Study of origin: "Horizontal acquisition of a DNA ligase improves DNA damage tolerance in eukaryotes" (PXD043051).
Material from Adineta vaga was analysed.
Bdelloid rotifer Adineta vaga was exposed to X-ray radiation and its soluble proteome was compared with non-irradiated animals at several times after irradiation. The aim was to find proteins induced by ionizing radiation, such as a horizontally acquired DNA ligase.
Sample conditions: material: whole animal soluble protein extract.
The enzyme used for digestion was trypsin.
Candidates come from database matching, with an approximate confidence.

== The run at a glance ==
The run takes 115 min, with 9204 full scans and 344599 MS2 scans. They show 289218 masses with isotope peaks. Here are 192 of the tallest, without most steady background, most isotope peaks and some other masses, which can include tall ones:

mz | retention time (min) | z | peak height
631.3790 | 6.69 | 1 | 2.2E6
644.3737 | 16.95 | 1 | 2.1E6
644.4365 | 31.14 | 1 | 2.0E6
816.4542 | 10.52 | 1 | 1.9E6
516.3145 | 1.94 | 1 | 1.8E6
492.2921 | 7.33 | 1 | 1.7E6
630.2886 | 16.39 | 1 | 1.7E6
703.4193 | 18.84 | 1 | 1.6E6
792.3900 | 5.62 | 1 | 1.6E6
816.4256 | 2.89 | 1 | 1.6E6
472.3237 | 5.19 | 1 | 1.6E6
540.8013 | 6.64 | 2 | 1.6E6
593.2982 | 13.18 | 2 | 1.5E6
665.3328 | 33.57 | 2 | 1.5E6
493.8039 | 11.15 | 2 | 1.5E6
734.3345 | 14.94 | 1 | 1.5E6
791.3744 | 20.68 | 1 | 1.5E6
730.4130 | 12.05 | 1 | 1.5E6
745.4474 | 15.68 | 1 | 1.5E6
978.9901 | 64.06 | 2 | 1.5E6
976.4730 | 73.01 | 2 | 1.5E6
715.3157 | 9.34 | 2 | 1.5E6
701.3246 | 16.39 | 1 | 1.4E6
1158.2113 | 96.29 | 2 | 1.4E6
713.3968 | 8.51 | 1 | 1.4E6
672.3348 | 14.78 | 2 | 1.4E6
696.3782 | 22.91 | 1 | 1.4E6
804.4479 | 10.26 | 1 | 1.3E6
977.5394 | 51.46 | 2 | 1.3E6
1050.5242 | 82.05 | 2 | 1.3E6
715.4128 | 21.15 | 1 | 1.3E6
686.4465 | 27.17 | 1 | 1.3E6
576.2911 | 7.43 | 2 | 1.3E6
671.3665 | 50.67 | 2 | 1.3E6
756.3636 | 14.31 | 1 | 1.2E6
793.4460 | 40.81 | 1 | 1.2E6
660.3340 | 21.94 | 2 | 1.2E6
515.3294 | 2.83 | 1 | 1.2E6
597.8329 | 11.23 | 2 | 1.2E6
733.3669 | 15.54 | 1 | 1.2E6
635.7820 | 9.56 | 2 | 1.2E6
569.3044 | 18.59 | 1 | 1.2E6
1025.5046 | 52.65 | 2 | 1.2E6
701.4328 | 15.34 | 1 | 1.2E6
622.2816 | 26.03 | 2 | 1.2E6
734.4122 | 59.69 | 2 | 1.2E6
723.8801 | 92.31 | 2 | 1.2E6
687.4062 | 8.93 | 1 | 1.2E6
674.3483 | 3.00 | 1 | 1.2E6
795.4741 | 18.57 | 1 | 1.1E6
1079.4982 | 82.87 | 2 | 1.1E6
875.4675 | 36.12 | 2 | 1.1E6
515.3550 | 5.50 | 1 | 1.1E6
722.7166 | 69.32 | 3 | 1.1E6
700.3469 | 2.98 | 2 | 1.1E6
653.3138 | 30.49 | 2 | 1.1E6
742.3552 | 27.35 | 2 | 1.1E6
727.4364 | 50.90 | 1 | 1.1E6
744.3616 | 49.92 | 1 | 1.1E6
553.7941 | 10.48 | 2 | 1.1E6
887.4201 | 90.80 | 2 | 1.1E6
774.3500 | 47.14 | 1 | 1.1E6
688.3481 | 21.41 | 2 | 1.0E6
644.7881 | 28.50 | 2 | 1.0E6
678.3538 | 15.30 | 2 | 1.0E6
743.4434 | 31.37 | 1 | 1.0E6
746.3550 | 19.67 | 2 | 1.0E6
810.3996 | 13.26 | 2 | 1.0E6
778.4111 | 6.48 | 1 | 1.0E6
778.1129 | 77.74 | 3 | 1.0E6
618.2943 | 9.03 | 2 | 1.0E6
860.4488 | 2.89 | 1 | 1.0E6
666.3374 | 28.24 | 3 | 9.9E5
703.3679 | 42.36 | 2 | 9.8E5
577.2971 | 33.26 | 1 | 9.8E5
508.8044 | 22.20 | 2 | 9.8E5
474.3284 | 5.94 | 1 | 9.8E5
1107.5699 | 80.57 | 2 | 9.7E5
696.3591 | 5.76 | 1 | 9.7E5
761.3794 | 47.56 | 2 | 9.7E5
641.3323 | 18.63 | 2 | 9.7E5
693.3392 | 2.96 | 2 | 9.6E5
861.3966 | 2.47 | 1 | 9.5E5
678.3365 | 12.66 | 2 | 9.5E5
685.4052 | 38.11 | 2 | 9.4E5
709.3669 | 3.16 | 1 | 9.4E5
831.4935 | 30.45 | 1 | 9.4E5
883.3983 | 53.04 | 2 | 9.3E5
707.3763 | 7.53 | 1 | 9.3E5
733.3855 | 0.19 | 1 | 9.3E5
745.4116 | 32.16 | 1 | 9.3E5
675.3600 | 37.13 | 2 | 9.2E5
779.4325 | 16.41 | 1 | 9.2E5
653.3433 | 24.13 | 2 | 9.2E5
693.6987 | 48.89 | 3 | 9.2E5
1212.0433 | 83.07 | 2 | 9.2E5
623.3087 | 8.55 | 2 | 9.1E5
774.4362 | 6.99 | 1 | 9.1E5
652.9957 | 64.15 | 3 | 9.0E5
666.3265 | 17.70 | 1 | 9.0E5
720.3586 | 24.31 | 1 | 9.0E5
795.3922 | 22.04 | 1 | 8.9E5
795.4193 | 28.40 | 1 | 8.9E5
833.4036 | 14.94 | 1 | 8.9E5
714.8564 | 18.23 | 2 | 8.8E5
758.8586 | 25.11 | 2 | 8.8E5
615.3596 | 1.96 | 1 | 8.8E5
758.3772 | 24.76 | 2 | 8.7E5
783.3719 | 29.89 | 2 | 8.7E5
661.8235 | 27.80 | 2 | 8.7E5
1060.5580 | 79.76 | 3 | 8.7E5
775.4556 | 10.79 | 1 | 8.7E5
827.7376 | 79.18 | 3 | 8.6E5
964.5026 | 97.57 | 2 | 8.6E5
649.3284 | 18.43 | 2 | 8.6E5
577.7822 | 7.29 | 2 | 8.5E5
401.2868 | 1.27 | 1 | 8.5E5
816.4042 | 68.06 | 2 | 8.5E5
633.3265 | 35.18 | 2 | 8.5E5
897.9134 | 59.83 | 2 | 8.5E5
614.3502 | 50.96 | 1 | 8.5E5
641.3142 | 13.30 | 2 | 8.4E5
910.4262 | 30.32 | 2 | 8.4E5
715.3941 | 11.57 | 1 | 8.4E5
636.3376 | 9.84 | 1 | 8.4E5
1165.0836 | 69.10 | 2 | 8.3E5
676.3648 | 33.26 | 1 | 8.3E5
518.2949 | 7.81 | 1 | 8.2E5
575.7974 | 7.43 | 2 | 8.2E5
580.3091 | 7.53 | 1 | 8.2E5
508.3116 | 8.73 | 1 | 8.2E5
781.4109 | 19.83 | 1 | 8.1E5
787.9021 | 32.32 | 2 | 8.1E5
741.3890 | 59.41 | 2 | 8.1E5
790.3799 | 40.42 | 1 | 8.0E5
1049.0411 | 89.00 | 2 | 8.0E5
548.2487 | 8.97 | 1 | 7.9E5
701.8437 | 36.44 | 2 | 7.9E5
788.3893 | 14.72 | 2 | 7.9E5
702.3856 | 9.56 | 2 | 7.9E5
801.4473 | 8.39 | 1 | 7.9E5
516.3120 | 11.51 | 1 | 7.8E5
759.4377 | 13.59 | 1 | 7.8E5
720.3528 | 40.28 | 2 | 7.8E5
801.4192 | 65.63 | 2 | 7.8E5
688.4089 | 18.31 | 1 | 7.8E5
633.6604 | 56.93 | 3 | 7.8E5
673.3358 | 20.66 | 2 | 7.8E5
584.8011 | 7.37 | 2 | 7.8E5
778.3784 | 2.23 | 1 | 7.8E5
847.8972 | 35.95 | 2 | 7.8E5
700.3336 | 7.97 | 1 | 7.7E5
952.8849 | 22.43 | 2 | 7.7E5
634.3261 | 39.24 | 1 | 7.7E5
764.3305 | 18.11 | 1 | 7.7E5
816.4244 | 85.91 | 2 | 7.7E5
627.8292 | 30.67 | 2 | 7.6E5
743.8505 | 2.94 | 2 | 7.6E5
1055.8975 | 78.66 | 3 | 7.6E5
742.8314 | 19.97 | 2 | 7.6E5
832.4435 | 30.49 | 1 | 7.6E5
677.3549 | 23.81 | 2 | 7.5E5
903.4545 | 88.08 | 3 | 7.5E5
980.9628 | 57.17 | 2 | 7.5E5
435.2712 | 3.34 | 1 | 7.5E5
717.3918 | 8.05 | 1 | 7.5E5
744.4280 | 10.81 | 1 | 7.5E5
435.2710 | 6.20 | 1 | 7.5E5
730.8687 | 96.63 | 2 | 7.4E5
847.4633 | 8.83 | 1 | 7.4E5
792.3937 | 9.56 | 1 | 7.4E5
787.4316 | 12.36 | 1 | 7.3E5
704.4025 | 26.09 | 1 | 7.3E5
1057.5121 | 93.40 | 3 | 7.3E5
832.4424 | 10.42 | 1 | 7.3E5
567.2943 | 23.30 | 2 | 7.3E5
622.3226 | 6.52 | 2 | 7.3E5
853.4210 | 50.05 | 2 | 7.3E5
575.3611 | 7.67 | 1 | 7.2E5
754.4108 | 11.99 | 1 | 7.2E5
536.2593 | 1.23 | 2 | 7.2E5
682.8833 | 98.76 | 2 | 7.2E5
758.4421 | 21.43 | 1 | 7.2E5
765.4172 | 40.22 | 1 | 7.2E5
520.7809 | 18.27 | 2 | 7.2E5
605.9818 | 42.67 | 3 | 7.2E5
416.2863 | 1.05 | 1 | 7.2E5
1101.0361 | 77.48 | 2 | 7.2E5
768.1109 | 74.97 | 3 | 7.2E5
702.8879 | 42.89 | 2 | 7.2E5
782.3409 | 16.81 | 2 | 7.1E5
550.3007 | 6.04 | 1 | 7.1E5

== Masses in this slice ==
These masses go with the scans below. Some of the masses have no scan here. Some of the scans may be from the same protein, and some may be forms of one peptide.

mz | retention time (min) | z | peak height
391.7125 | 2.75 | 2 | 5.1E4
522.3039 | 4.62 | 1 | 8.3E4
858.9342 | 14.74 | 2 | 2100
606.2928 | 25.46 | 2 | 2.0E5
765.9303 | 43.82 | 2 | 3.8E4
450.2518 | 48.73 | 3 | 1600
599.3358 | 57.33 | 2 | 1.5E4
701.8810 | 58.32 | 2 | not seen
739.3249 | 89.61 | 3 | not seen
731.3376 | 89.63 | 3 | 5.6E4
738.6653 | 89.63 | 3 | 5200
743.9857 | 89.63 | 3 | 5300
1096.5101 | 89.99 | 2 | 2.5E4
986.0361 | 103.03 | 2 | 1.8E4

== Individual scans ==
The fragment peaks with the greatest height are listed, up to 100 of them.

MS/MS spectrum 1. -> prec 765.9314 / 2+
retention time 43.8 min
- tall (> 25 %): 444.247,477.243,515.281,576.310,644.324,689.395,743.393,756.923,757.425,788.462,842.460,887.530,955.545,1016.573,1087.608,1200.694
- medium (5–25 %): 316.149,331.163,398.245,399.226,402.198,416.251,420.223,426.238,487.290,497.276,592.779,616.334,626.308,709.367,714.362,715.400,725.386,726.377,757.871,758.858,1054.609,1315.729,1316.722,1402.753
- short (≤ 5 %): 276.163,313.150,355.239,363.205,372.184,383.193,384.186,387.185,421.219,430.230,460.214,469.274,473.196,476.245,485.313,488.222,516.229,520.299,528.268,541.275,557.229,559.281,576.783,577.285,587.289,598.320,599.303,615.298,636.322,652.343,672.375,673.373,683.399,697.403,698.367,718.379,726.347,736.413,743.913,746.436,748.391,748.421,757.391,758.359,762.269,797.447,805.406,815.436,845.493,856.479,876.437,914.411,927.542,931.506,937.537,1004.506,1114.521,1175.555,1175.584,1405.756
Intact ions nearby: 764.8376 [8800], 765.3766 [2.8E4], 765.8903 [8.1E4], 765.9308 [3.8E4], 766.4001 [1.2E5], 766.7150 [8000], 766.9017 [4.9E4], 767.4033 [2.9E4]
Rank 1: KSDIAEVVLVGGSTR, very high, 99%
Source protein: Uncharacterized protein (EDS130_LOCUS7550, A0A816DKD6, Adineta ricciae)
Peak assignments: y7 (689.395); y8 (788.462); y11 (1087.608); y9 (887.530); y5 (477.243); y10 (1016.573); b7 (743.393); y6 (576.310); b8 (842.460); b6 (644.324); precursor-H2O++ isotope (757.425); b9 (955.545); b4 (444.247); b5 (515.281); precursor-H2O++ (756.923); y12 (1200.694); a4 (416.251); a7 (715.400); b10 (1054.609); b3 (331.163); y4 (420.223); a5 (487.290); y14 (1402.753); b7-H2O (725.386); b4-H2O (426.238); int SDI (316.149); b5-H2O (497.276); b6-H2O (626.308); y13 (1315.729); int AEVV (399.226); y6-NH3 (559.281); int SDIA (387.185); y5-NH3 (460.214); b9-H2O (937.537); b3-H2O (313.150); b9-H2O++ (469.274)

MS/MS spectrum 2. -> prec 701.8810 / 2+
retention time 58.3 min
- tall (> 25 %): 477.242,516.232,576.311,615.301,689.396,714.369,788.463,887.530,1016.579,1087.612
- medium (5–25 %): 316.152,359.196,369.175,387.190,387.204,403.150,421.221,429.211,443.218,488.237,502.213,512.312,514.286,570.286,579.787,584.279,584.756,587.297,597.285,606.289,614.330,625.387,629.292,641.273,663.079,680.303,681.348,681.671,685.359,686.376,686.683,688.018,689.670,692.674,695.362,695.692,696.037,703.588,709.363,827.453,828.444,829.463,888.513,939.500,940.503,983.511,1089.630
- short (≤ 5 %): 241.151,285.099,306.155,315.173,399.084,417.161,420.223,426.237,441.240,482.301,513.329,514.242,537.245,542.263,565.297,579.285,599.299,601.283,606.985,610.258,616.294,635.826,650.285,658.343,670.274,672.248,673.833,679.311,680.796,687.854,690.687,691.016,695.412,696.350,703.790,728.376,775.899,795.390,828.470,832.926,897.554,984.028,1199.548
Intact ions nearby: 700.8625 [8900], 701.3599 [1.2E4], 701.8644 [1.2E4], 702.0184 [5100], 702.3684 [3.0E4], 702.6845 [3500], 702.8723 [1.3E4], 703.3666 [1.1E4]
Against scan 1, this peptide measures about 128.10 Da lighter. Shared peaks include that scan's y4, y5, y6, y7, y8, y9, y10 and y11. Shifted by that mass: that scan's b4 to 316.152 (b3 here), b5 to 387.190 (b4 here), b6 to 516.232 (b5 here), b7 to 615.301 (b6 here), b8 to 714.369 (b7 here).
Rank 1: SDIAEVVLVGGSTR, very high, 99%
Source protein: Uncharacterized protein (EDS130_LOCUS7550, A0A816DKD6, Adineta ricciae)
Peak assignments: y8 (788.463); y7 (689.396); y6 (576.311); y9 (887.530); y10 (1016.579); y5 (477.242); b6 (615.301); y11 (1087.612); b5 (516.232); b7 (714.369); b4 (387.190); b8 (827.453); b3 (316.152); a7 (686.376); b4-H2O (369.175); a5 (488.237); b6-H2O (597.285); a4 (359.196); y4 (420.223); b7-H2O (696.350)

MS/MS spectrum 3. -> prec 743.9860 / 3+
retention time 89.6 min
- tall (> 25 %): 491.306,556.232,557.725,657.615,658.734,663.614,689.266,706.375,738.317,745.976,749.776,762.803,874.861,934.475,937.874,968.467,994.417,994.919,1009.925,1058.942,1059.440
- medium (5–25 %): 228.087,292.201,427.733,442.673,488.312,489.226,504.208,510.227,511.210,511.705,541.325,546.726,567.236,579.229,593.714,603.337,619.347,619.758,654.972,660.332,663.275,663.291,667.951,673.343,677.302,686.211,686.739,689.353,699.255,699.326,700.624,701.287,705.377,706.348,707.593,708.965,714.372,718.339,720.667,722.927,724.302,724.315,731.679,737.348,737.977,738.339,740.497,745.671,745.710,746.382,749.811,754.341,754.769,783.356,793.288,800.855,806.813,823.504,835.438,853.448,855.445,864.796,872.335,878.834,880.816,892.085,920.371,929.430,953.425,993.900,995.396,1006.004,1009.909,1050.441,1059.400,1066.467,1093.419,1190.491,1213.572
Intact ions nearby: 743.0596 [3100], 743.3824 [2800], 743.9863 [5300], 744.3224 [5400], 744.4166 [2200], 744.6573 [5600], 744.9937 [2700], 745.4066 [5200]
Rank 1: IEIESFFDNEDFSETLTR and a calcium ion in place of two protons (+37.947 Da), position not fixed by the fragments, low, 40%
Source protein: Uncharacterized protein (EDS130_LOCUS7550, A0A816DKD6, Adineta ricciae), if the peptide is right
Peak assignments: y17++ isotope (1059.440); y16++ isotope (994.919); y17++ (1058.942); y16++ (994.417); y6 (706.375); precursor-NH3+++ (738.317); y15++ (937.874); y8 (968.467); y17-NH3++ (1050.441); precursor-H2O+++ (737.977); y5 (619.347); y6-NH3 (689.353); y7 (853.448); y7-H2O (835.438)

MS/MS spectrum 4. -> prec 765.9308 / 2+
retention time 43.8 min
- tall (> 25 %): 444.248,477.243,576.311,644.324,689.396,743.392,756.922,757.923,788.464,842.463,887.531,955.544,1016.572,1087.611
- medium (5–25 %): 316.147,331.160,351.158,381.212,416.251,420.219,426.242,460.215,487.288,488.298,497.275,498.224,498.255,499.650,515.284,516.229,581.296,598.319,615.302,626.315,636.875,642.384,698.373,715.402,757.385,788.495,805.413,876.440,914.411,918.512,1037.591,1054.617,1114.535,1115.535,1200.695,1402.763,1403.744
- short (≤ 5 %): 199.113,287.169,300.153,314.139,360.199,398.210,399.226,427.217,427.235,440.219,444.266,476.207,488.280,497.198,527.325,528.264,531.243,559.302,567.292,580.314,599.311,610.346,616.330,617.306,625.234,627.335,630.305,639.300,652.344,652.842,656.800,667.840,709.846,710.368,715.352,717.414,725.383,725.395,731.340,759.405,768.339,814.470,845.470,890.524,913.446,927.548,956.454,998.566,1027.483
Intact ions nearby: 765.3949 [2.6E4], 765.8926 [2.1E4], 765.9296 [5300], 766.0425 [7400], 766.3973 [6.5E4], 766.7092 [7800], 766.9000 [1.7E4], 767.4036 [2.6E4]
Same precursor as scan 1 and at about the same time. The peaks in common include scan 1's y6, y7, y8, y9, y10, y11, y12 and y14.
Rank 1: KSDIAEVVLVGGSTR, very high, 99%
Source protein: Uncharacterized protein (EDS130_LOCUS7550, A0A816DKD6, Adineta ricciae)
Peak assignments: y8 (788.464); y7 (689.396); y11 (1087.611); y9 (887.531); y5 (477.243); y10 (1016.572); b7 (743.392); y6 (576.311); b4 (444.248); b6 (644.324); b8 (842.463); precursor-H2O++ (756.922); b9 (955.544); b5 (515.284); b10 (1054.617); a4 (416.251); y12 (1200.695); a7 (715.402); a5 (487.288); b3 (331.160); b6-H2O (626.315); y14 (1402.763); y5-NH3 (460.215); b5-H2O (497.275); y4 (420.219); b5-NH3 (498.255); b10-NH3 (1037.591); int DIA (300.153); a8 (814.470); a9 (927.548); int AEVV (399.226); a6 (616.330); y10-H2O (998.566); b4-NH3 (427.217); b3-NH3 (314.139); b7-H2O (725.383); y9++ (444.266)

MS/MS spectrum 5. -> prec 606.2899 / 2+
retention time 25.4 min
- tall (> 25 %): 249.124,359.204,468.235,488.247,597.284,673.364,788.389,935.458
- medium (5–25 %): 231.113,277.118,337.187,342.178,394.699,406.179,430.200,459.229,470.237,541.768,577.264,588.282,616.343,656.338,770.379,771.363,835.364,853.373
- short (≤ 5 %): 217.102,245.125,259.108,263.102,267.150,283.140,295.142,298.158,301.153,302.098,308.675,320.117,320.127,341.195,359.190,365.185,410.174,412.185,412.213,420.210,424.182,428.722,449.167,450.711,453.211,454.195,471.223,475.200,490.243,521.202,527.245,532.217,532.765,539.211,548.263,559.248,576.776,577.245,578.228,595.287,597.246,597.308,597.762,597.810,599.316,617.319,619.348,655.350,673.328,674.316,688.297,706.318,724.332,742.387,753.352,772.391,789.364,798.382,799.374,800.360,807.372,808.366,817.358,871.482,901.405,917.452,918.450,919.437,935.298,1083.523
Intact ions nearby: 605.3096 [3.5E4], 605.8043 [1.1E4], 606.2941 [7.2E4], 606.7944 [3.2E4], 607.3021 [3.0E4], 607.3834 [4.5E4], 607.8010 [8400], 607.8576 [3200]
Rank 1: EFFDGKEPSR, very high, 99%
Source protein: Uncharacterized protein (EDS130_LOCUS7550, A0A816DKD6, Adineta ricciae)
Peak assignments: y6 (673.364); y7 (788.389); y8 (935.458); precursor-H2O++ (597.284); y3 (359.204); y8++ (468.235); y4 (488.247); a2 (249.124); y5 (616.343); b2 (277.118); y9++ (541.768); y7++ (394.699); y7-NH3 (771.363); y7-H2O (770.379); b7-H2O (835.364); y3-NH3 (342.178); b7 (853.373); y8-H2O++ (459.229); b3-H2O (406.179); y4-H2O (470.237); y6++ (337.187); y6-NH3 (656.338); int FFD (410.174); y8-H2O isotope (918.450); b4-H2O (521.202); y8-H2O (917.452); b2-H2O (259.108); b4 (539.211); y3-H2O (341.195); int FDG (320.127); b6 (724.332); y4-NH3 (471.223); b5-H2O (578.228); y6-H2O (655.350); y5-NH3 (599.316); int FD (263.102); y5++ (308.675); int DGK (301.153); y9-H2O++ (532.765); y2-NH3 (245.125); b6-H2O (706.318)

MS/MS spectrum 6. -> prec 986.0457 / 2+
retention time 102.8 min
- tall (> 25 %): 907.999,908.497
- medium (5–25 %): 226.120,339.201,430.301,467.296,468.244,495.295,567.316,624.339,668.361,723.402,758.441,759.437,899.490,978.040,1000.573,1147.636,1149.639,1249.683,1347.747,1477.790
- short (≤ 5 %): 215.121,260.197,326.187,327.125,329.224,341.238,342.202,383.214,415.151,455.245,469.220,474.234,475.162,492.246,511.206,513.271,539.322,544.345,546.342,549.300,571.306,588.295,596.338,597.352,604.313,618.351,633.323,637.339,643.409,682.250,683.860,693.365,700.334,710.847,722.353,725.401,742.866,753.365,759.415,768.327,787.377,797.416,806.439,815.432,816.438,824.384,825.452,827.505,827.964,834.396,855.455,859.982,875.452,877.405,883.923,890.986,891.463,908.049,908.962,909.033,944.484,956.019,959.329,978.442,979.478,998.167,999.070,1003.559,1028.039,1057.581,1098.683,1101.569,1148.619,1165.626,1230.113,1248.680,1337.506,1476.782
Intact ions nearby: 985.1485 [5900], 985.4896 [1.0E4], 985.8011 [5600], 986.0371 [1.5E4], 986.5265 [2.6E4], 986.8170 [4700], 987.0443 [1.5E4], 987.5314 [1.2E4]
Rank 1: GVPQIEVTFEIDVNGILK, very high, 99%
Source protein: Uncharacterized protein (EDS130_LOCUS7550, A0A816DKD6, Adineta ricciae)
Peak assignments: y16++ isotope (908.497); y16++ (907.999); int PQIE (468.244); int PQIEV (567.316); y10 (1147.636); int PQIEVT (668.361); y16-NH3++ (899.490); b7 (723.402); b5 (495.295); y9 (1000.573); y7 (758.441); b6 (624.339); a5 (467.296); int PQI (339.201); y13 isotope (1477.790); y4 (430.301); y12 (1347.747); y5 (544.345); y11 (1248.680); int IEV (342.202); y6 (643.409); y13 (1476.782); a6 (596.338); y2 (260.197); b8-H2O (806.439)

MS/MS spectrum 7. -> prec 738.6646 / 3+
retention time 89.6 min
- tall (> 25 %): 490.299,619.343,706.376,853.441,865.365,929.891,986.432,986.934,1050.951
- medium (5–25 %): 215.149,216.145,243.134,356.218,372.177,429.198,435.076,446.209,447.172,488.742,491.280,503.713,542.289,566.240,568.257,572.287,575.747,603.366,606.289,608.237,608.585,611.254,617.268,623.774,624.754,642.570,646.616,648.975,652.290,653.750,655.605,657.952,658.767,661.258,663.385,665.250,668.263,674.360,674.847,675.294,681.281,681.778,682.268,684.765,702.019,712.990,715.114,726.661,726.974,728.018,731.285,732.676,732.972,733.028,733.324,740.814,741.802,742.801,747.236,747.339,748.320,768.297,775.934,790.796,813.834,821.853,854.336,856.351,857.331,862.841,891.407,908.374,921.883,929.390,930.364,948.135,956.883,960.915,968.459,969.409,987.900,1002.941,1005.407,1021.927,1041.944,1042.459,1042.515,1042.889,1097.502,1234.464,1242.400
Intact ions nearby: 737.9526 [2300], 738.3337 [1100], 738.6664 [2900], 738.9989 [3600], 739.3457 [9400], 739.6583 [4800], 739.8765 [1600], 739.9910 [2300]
Rank 1: IEIESFFDNEDFSETLTR, carrying a sodium ion in place of a proton (+21.982 Da) at an undetermined site, high, 90%
Source protein: Uncharacterized protein (EDS130_LOCUS7550, A0A816DKD6, Adineta ricciae)
Peak assignments: y16++ isotope (986.934); y16++ (986.432); y15++ (929.891); y4 (490.299); y17++ (1050.951); y14++ (865.365); y6 (706.376); y5 (619.343); y7 (853.441); y8 (968.459); y13++ (821.853); y17-H2O++ (1041.944); y12++ (748.320); b2 (243.134); int EIE (372.177); y9 (1097.502); b5 (572.287); b3 (356.218)

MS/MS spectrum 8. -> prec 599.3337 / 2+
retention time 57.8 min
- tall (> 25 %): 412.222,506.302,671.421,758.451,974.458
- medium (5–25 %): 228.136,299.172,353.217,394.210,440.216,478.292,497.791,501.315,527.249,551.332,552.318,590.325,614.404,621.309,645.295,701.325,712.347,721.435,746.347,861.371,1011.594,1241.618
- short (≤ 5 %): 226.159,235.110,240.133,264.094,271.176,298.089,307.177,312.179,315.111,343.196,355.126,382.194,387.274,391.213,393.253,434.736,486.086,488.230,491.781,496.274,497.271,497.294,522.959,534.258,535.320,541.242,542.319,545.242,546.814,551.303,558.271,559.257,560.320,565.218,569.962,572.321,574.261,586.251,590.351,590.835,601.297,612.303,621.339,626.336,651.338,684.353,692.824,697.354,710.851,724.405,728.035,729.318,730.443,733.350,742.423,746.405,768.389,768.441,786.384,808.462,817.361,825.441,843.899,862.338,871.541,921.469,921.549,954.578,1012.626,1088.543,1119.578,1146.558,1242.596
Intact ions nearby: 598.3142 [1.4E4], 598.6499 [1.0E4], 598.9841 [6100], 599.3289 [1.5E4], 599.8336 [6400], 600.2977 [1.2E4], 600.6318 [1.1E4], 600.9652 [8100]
Rank 1: DAGT[Dehydrated]ISGLNVLR, high, 90%
Source protein: Uncharacterized protein (EDS130_LOCUS7550, A0A816DKD6, Adineta ricciae)
Peak assignments: y7 (758.451); y6 (671.421); a5 (412.222); y10++ (506.302); y10 (1011.594); b5 (440.216); precursor-H2O++ (590.325); y5 (614.404); y4 (501.315); b6 (527.249); y10-NH3++ (497.791); y10-H2O++ (497.294); y3 (387.274); y8 (871.541); b8 (697.354); y9 (954.578); y2-NH3 (271.176)

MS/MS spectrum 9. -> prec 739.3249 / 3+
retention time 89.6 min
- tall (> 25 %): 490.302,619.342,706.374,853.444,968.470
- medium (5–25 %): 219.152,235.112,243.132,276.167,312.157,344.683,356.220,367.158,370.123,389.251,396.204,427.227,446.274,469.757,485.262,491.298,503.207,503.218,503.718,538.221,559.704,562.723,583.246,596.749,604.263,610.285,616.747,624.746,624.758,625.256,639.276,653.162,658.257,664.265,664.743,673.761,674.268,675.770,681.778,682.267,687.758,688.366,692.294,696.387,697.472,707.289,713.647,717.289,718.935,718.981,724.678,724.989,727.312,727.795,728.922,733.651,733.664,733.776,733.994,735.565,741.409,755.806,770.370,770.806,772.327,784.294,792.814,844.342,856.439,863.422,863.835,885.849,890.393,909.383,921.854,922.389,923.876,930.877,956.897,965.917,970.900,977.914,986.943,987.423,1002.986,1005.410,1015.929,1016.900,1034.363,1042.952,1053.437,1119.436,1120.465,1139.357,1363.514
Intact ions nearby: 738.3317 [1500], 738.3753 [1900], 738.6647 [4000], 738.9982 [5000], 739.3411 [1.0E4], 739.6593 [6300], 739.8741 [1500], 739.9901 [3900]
Against scan 7, this peptide measures about 1.98 Da heavier. The peaks in common include that scan's b2, b3, y4, y5, y6, y7 and y8. Shifted by that mass, divided by the ion's charge: that scan's y15++ to 930.877, y16++ to 987.423.
Rank 1: IEIESFFDNEDFSETLTR + an aluminium ion in place of three protons (+23.958 Da) (site open), high, 90%
Source protein: Uncharacterized protein (EDS130_LOCUS7550, A0A816DKD6, Adineta ricciae)
Peak assignments: y6 (706.374); y4 (490.302); y7 (853.444); y5 (619.342); y8 (968.470); b4 (485.262); y16++ (987.423); b2 (243.132); b9 (1119.436); y3 (389.251); y6-H2O++ (344.683); b3 (356.220); b8 (1005.410); y6-H2O (688.366); y17-H2O++ (1042.952); y7++ (427.227); precursor-NH3+++ (733.651); y15++ (930.877); y11++ (675.770); y2 (276.167); b11 (1363.514)

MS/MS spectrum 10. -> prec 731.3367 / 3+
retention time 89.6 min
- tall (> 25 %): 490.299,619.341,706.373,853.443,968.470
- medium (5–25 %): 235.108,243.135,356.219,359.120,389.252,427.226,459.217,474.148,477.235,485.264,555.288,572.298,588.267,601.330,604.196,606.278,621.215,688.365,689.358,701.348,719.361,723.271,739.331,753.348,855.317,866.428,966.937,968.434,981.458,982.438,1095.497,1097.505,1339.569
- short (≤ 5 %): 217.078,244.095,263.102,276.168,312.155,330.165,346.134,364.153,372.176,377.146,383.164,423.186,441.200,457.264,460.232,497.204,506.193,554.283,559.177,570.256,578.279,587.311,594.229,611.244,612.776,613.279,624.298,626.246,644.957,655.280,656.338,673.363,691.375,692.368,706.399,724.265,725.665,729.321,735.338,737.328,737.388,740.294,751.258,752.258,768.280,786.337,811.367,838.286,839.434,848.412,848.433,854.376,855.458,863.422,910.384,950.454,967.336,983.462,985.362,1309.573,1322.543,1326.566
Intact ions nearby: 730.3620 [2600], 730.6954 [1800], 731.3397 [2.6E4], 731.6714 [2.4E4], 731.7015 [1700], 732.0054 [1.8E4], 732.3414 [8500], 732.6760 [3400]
Relative to scan 7, this peptide measures about 21.98 Da lighter. Shared peaks include that scan's b3, b5, y4, y5, y6, y7, y8 and y9. Moved by the same mass, divided by the ion's charge: that scan's y12++ to 737.328, y14++ to 854.376.
Rank 1: IEIESFFDNEDFSETLTR, very high, 99%
Source protein: Uncharacterized protein (EDS130_LOCUS7550, A0A816DKD6, Adineta ricciae)
Peak assignments: y6 (706.373); y7 (853.443); y8 (968.470); y5 (619.341); y4 (490.299); b6 (719.361); b6-H2O (701.348); b5 (572.298); b4 (485.264); b7 (866.428); y3 (389.252); y6-H2O (688.365); b8 (981.458); b2 (243.135); b3 (356.219); y10++ (606.278); y9 (1097.505); y5-H2O (601.330); int DNED (474.148); b11 (1339.569); y7++ (427.226); int SF (235.108); b9 (1095.497); y16-NH3++ (966.937); int IESF (477.235); y6-NH3 (689.358); int DNE (359.120); a4 (457.264); b11-NH3 (1322.543); int ESF (364.153); int IES-H2O (312.155); y2 (276.168); int EIE (372.176); int IES (330.165); y11-NH3++ (655.280); y12++ (737.328); b5-H2O (554.283); int SFFD (497.204); y14++ (854.376); precursor-NH3+++ (725.665); b7-H2O (848.412); y11-NH3 (1309.573); int FDN (377.146); int NE (244.095); y11 (1326.566); y15-NH3++ (910.384); int FD (263.102); y8-H2O (950.454)

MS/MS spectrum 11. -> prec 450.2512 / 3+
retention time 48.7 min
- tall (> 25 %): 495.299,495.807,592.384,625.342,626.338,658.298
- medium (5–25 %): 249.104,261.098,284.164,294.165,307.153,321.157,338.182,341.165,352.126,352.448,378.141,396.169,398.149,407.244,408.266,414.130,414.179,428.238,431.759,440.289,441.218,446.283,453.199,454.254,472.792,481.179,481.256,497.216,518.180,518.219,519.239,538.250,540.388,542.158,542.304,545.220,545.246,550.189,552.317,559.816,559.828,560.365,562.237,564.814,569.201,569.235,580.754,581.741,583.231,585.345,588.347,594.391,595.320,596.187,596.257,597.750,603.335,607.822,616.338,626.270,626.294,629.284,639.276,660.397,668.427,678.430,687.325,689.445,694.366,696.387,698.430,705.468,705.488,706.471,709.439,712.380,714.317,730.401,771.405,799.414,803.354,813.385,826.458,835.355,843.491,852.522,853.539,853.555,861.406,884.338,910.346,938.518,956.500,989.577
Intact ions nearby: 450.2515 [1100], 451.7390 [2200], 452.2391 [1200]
Rank 1: VMEHFIK[Carbamidomethyl]LFK, moderate, 65%; VMEHFIKLFK[Carbamidomethyl], very low, 5%
Source protein: Uncharacterized protein (EDS130_LOCUS7550, A0A816DKD6, Adineta ricciae), if the peptide is right
Peak assignments, taking the likeliest candidate: y7++ (495.299); y9++ (625.342); y4 (592.384); int MEHF (545.220); y9-H2O++ (616.338); y6 (852.522); int EHF (414.179); y5 (705.468); b4 (497.216); y7 (989.577); int MEH (398.149); b5-H2O (626.270); y8++ (559.816)

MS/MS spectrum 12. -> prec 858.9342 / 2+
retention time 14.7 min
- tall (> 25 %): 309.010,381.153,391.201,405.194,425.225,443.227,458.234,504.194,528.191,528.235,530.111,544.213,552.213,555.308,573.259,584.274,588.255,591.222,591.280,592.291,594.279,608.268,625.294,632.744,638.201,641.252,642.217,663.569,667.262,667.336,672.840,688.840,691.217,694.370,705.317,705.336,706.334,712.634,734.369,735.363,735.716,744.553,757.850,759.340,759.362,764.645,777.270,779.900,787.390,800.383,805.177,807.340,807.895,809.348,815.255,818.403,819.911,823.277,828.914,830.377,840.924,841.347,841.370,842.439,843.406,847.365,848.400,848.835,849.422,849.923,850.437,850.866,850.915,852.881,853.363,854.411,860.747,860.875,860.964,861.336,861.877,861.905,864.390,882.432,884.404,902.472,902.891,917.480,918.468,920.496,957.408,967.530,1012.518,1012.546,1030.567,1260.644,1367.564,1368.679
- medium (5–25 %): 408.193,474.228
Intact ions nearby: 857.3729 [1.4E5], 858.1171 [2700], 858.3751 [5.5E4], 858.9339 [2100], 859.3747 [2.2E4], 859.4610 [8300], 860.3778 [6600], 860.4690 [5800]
Rank 1: GTGNKN[Deamidated]NIVINSNTNR, moderate, 65%; GTGNKNN[Deamidated]IVINSNTNR, very low, 30%
Source protein: Uncharacterized protein (EDS130_LOCUS7550, A0A816DKD6, Adineta ricciae)
Peak assignments, taking the likeliest candidate: b6 (573.259); b5 (458.234); precursor-H2O++ (849.923); y8 (917.480); y12++ (694.370); precursor-NH3++ (850.437); b10 (1012.546); b14-NH3++ (706.334); y9 (1030.567); y14++ (779.900); y7 (818.403); y6 (705.336); y5 (591.280); b8 (800.383); b9-NH3 (882.432)

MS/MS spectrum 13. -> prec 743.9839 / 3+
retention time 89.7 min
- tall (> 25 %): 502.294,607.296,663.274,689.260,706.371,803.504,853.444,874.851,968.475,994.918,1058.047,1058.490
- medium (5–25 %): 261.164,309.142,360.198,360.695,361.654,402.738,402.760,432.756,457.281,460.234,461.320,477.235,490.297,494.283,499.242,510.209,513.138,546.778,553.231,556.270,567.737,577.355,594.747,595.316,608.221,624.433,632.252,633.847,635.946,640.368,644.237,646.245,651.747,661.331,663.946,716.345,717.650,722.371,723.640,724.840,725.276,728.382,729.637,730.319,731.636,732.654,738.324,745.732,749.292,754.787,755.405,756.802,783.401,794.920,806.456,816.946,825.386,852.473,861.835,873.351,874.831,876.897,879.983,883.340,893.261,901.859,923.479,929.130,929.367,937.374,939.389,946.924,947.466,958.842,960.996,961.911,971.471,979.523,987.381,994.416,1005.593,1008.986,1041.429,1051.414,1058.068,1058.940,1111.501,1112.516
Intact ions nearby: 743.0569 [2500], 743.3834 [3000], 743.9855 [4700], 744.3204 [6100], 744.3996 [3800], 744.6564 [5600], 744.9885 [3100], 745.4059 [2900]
Rank 1: IEIESFFDNEDFSETLTR, carrying a calcium ion in place of two protons (+37.947 Da) at an undetermined site, low, 40%
Source protein: Uncharacterized protein (EDS130_LOCUS7550, A0A816DKD6, Adineta ricciae), if the peptide is right
Peak assignments: y6 (706.371); y7 (853.444); y16++ isotope (994.918); y8 (968.475); y16++ (994.416); y14++ (873.351); y17++ (1058.940); precursor-NH3+++ (738.324); y4 (490.297); y15-NH3++ (929.367)

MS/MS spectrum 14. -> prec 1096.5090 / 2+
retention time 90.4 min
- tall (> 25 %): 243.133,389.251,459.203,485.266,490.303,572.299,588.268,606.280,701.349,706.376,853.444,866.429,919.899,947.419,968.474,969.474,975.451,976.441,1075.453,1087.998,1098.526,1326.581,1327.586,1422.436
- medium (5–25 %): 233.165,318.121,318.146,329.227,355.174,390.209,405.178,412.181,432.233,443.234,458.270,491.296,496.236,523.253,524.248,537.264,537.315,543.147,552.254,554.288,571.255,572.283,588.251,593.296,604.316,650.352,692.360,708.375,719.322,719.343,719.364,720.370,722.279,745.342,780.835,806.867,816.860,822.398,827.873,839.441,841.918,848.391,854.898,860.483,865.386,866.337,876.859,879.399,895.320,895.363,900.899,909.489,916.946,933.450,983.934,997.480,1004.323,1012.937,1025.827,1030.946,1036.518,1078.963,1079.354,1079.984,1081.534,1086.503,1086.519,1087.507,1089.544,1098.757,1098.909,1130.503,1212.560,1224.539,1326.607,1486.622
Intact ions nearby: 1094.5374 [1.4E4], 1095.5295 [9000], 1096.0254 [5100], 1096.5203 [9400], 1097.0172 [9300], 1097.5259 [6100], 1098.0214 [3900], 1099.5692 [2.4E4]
The same neutral mass as scan 10, at another charge. The peaks in common include scan 10's b7, y3, y4, y6, y7, y8, y10++ and y11.
Rank 1: IEIESFFDNEDFSETLTR, very high, 99%
Source protein: Uncharacterized protein (EDS130_LOCUS7550, A0A816DKD6, Adineta ricciae)
Peak assignments: precursor-NH3++ (1087.998); y4 (490.303); y3 (389.251); b6-H2O (701.349); b4 (485.266); b2 (243.133); y6 (706.376); b5 (572.299); y7 (853.444); b7 (866.429); y11 isotope (1327.586); y10++ (606.280); y16++ (975.451); y8 (968.474); y11 (1326.581); b10 (1224.539); y17-H2O++ (1030.946); b5-H2O (554.288); b6 (719.364); precursor-H2O++ (1087.507); b12 (1486.622)

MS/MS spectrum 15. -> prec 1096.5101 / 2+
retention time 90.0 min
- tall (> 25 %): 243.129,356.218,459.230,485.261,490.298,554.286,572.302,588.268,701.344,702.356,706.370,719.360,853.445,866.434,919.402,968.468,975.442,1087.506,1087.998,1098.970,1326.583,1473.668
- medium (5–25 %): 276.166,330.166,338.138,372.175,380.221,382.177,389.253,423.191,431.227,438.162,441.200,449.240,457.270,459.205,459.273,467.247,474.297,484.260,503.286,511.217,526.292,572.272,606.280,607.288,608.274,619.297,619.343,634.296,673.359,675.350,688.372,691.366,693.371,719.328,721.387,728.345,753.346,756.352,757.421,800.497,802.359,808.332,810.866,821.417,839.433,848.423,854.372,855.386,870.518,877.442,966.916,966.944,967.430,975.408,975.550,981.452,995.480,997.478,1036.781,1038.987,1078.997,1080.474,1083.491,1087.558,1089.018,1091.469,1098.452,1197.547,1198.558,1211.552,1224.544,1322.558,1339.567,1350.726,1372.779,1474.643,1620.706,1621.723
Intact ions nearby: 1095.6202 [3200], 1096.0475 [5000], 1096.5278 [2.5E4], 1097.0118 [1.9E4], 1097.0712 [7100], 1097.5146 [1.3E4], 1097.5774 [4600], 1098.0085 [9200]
The same precursor as scan 14 and at about the same time. The peaks in common include that scan's y3, y4, y6, y7, y8, y10++, y11 and y16++.
Rank 1: IEIESFFDNEDFSETLTR, very high, 99%
Source protein: Uncharacterized protein (EDS130_LOCUS7550, A0A816DKD6, Adineta ricciae)
Peak assignments: precursor-NH3++ (1087.998); y6 (706.370); b4 (485.261); b6 (719.360); y8 (968.468); b5 (572.302); b6-H2O (701.344); y4 (490.298); y11 (1326.583); b7 (866.434); y16++ (975.442); b3 (356.218); y7 (853.445); b2 (243.129); y12 (1473.668); b5-H2O (554.286); precursor-H2O++ (1087.506); y3 (389.253); y5 (619.343); b8 (981.452); y10 (1211.552); int IES (330.166); y10++ (606.280); y16-NH3++ (966.916); y2 (276.166); int EIE (372.175); y13-NH3++ (802.359); b4-H2O (467.247); y14++ (854.372); int EIES (459.205); a6 (691.366); y13 (1620.706); b10 (1224.544); int SFF (382.177); b7-H2O (848.423); y9-NH3 (1080.474); int ESFF (511.217); y13++ (810.866); b11 (1339.567); b11-NH3 (1322.558); y6-H2O (688.372)

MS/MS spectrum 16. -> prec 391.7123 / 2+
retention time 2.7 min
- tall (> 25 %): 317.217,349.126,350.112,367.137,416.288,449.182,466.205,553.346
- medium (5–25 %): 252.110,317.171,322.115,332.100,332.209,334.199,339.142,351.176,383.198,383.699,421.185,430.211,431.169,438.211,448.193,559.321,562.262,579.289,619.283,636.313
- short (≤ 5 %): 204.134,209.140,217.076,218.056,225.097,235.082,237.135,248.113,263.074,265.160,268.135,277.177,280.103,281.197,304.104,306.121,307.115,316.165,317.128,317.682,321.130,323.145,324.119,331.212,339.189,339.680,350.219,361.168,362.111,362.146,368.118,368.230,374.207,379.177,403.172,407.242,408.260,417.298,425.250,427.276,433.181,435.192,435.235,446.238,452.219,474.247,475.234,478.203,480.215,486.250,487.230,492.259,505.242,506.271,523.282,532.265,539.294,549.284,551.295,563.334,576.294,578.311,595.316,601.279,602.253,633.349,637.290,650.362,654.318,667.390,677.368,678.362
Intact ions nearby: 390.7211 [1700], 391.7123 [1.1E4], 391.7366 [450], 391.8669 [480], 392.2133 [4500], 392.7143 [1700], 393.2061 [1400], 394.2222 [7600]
Rank 1: DNHVLGK, very high, 98%
Source protein: Uncharacterized protein (EDS130_LOCUS7550, A0A816DKD6, Adineta ricciae)
Peak assignments: b3 (367.137); b4 (466.205); b3-NH3 (350.112); b4-NH3 (449.182); b3-H2O (349.126); y4 (416.288); y3 (317.217); y5 (553.346); b5 (579.289); a4 (438.211); a3 (339.142); b5-NH3 (562.262); int NHV (351.176); b6 (636.313); int NH (252.110); b4-H2O (448.193); b6-NH3 (619.283); y6++ (334.199); precursor-NH3++ (383.198); int HV (237.135); y2 (204.134); a5 (551.295); int HVL (350.219); y5++ (277.177); int HVLG (407.242); y6 (667.390); y6-NH3 (650.362); int HV-CO (209.140)

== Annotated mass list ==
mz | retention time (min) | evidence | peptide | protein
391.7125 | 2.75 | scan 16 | DNHVLGK | Uncharacterized protein (A0A816DKD6)
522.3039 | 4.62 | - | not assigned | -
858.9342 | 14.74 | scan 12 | GTGNKN[Deamidated]NIVINSNTNR (site uncertain) | Uncharacterized protein (A0A816DKD6)
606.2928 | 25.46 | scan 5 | EFFDGKEPSR | Uncharacterized protein (A0A816DKD6)
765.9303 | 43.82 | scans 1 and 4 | KSDIAEVVLVGGSTR | Uncharacterized protein (A0A816DKD6)
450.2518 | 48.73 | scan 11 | VMEHFIK[Carbamidomethyl]LFK (uncertain) | Uncharacterized protein (A0A816DKD6), if the peptide is right
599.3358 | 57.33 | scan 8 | DAGT[Dehydrated]ISGLNVLR | Uncharacterized protein (A0A816DKD6)
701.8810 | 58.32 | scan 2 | SDIAEVVLVGGSTR | Uncharacterized protein (A0A816DKD6)
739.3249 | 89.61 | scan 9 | IEIESFFDNEDFSETLTR + an aluminium ion in place of three protons (+23.958 Da) (site open) | Uncharacterized protein (A0A816DKD6)
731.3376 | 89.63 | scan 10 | IEIESFFDNEDFSETLTR | Uncharacterized protein (A0A816DKD6)
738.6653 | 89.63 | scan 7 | IEIESFFDNEDFSETLTR with a sodium ion in place of a proton (+21.982 Da); the site is not settled | Uncharacterized protein (A0A816DKD6)
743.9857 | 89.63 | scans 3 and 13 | IEIESFFDNEDFSETLTR with a calcium ion in place of two protons (+37.947 Da) (unlocalised) (only a guess) | Uncharacterized protein (A0A816DKD6), if the peptide is right
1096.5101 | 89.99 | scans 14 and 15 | IEIESFFDNEDFSETLTR | Uncharacterized protein (A0A816DKD6)
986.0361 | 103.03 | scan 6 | GVPQIEVTFEIDVNGILK | Uncharacterized protein (A0A816DKD6)

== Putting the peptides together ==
- Scans 1, 2, 4, 5, 6, 7, 8, 9, 10, 12, 14, 15 and 16: 8 peptides of Uncharacterized protein (EDS130_LOCUS7550, A0A816DKD6, Adineta ricciae). These scans cover residues 187-198, 308-325, 354-368, 378-387, 476-482, 494-511 and 518-533 of its 663 residues. Scans 3, 11 and 13 may belong here too.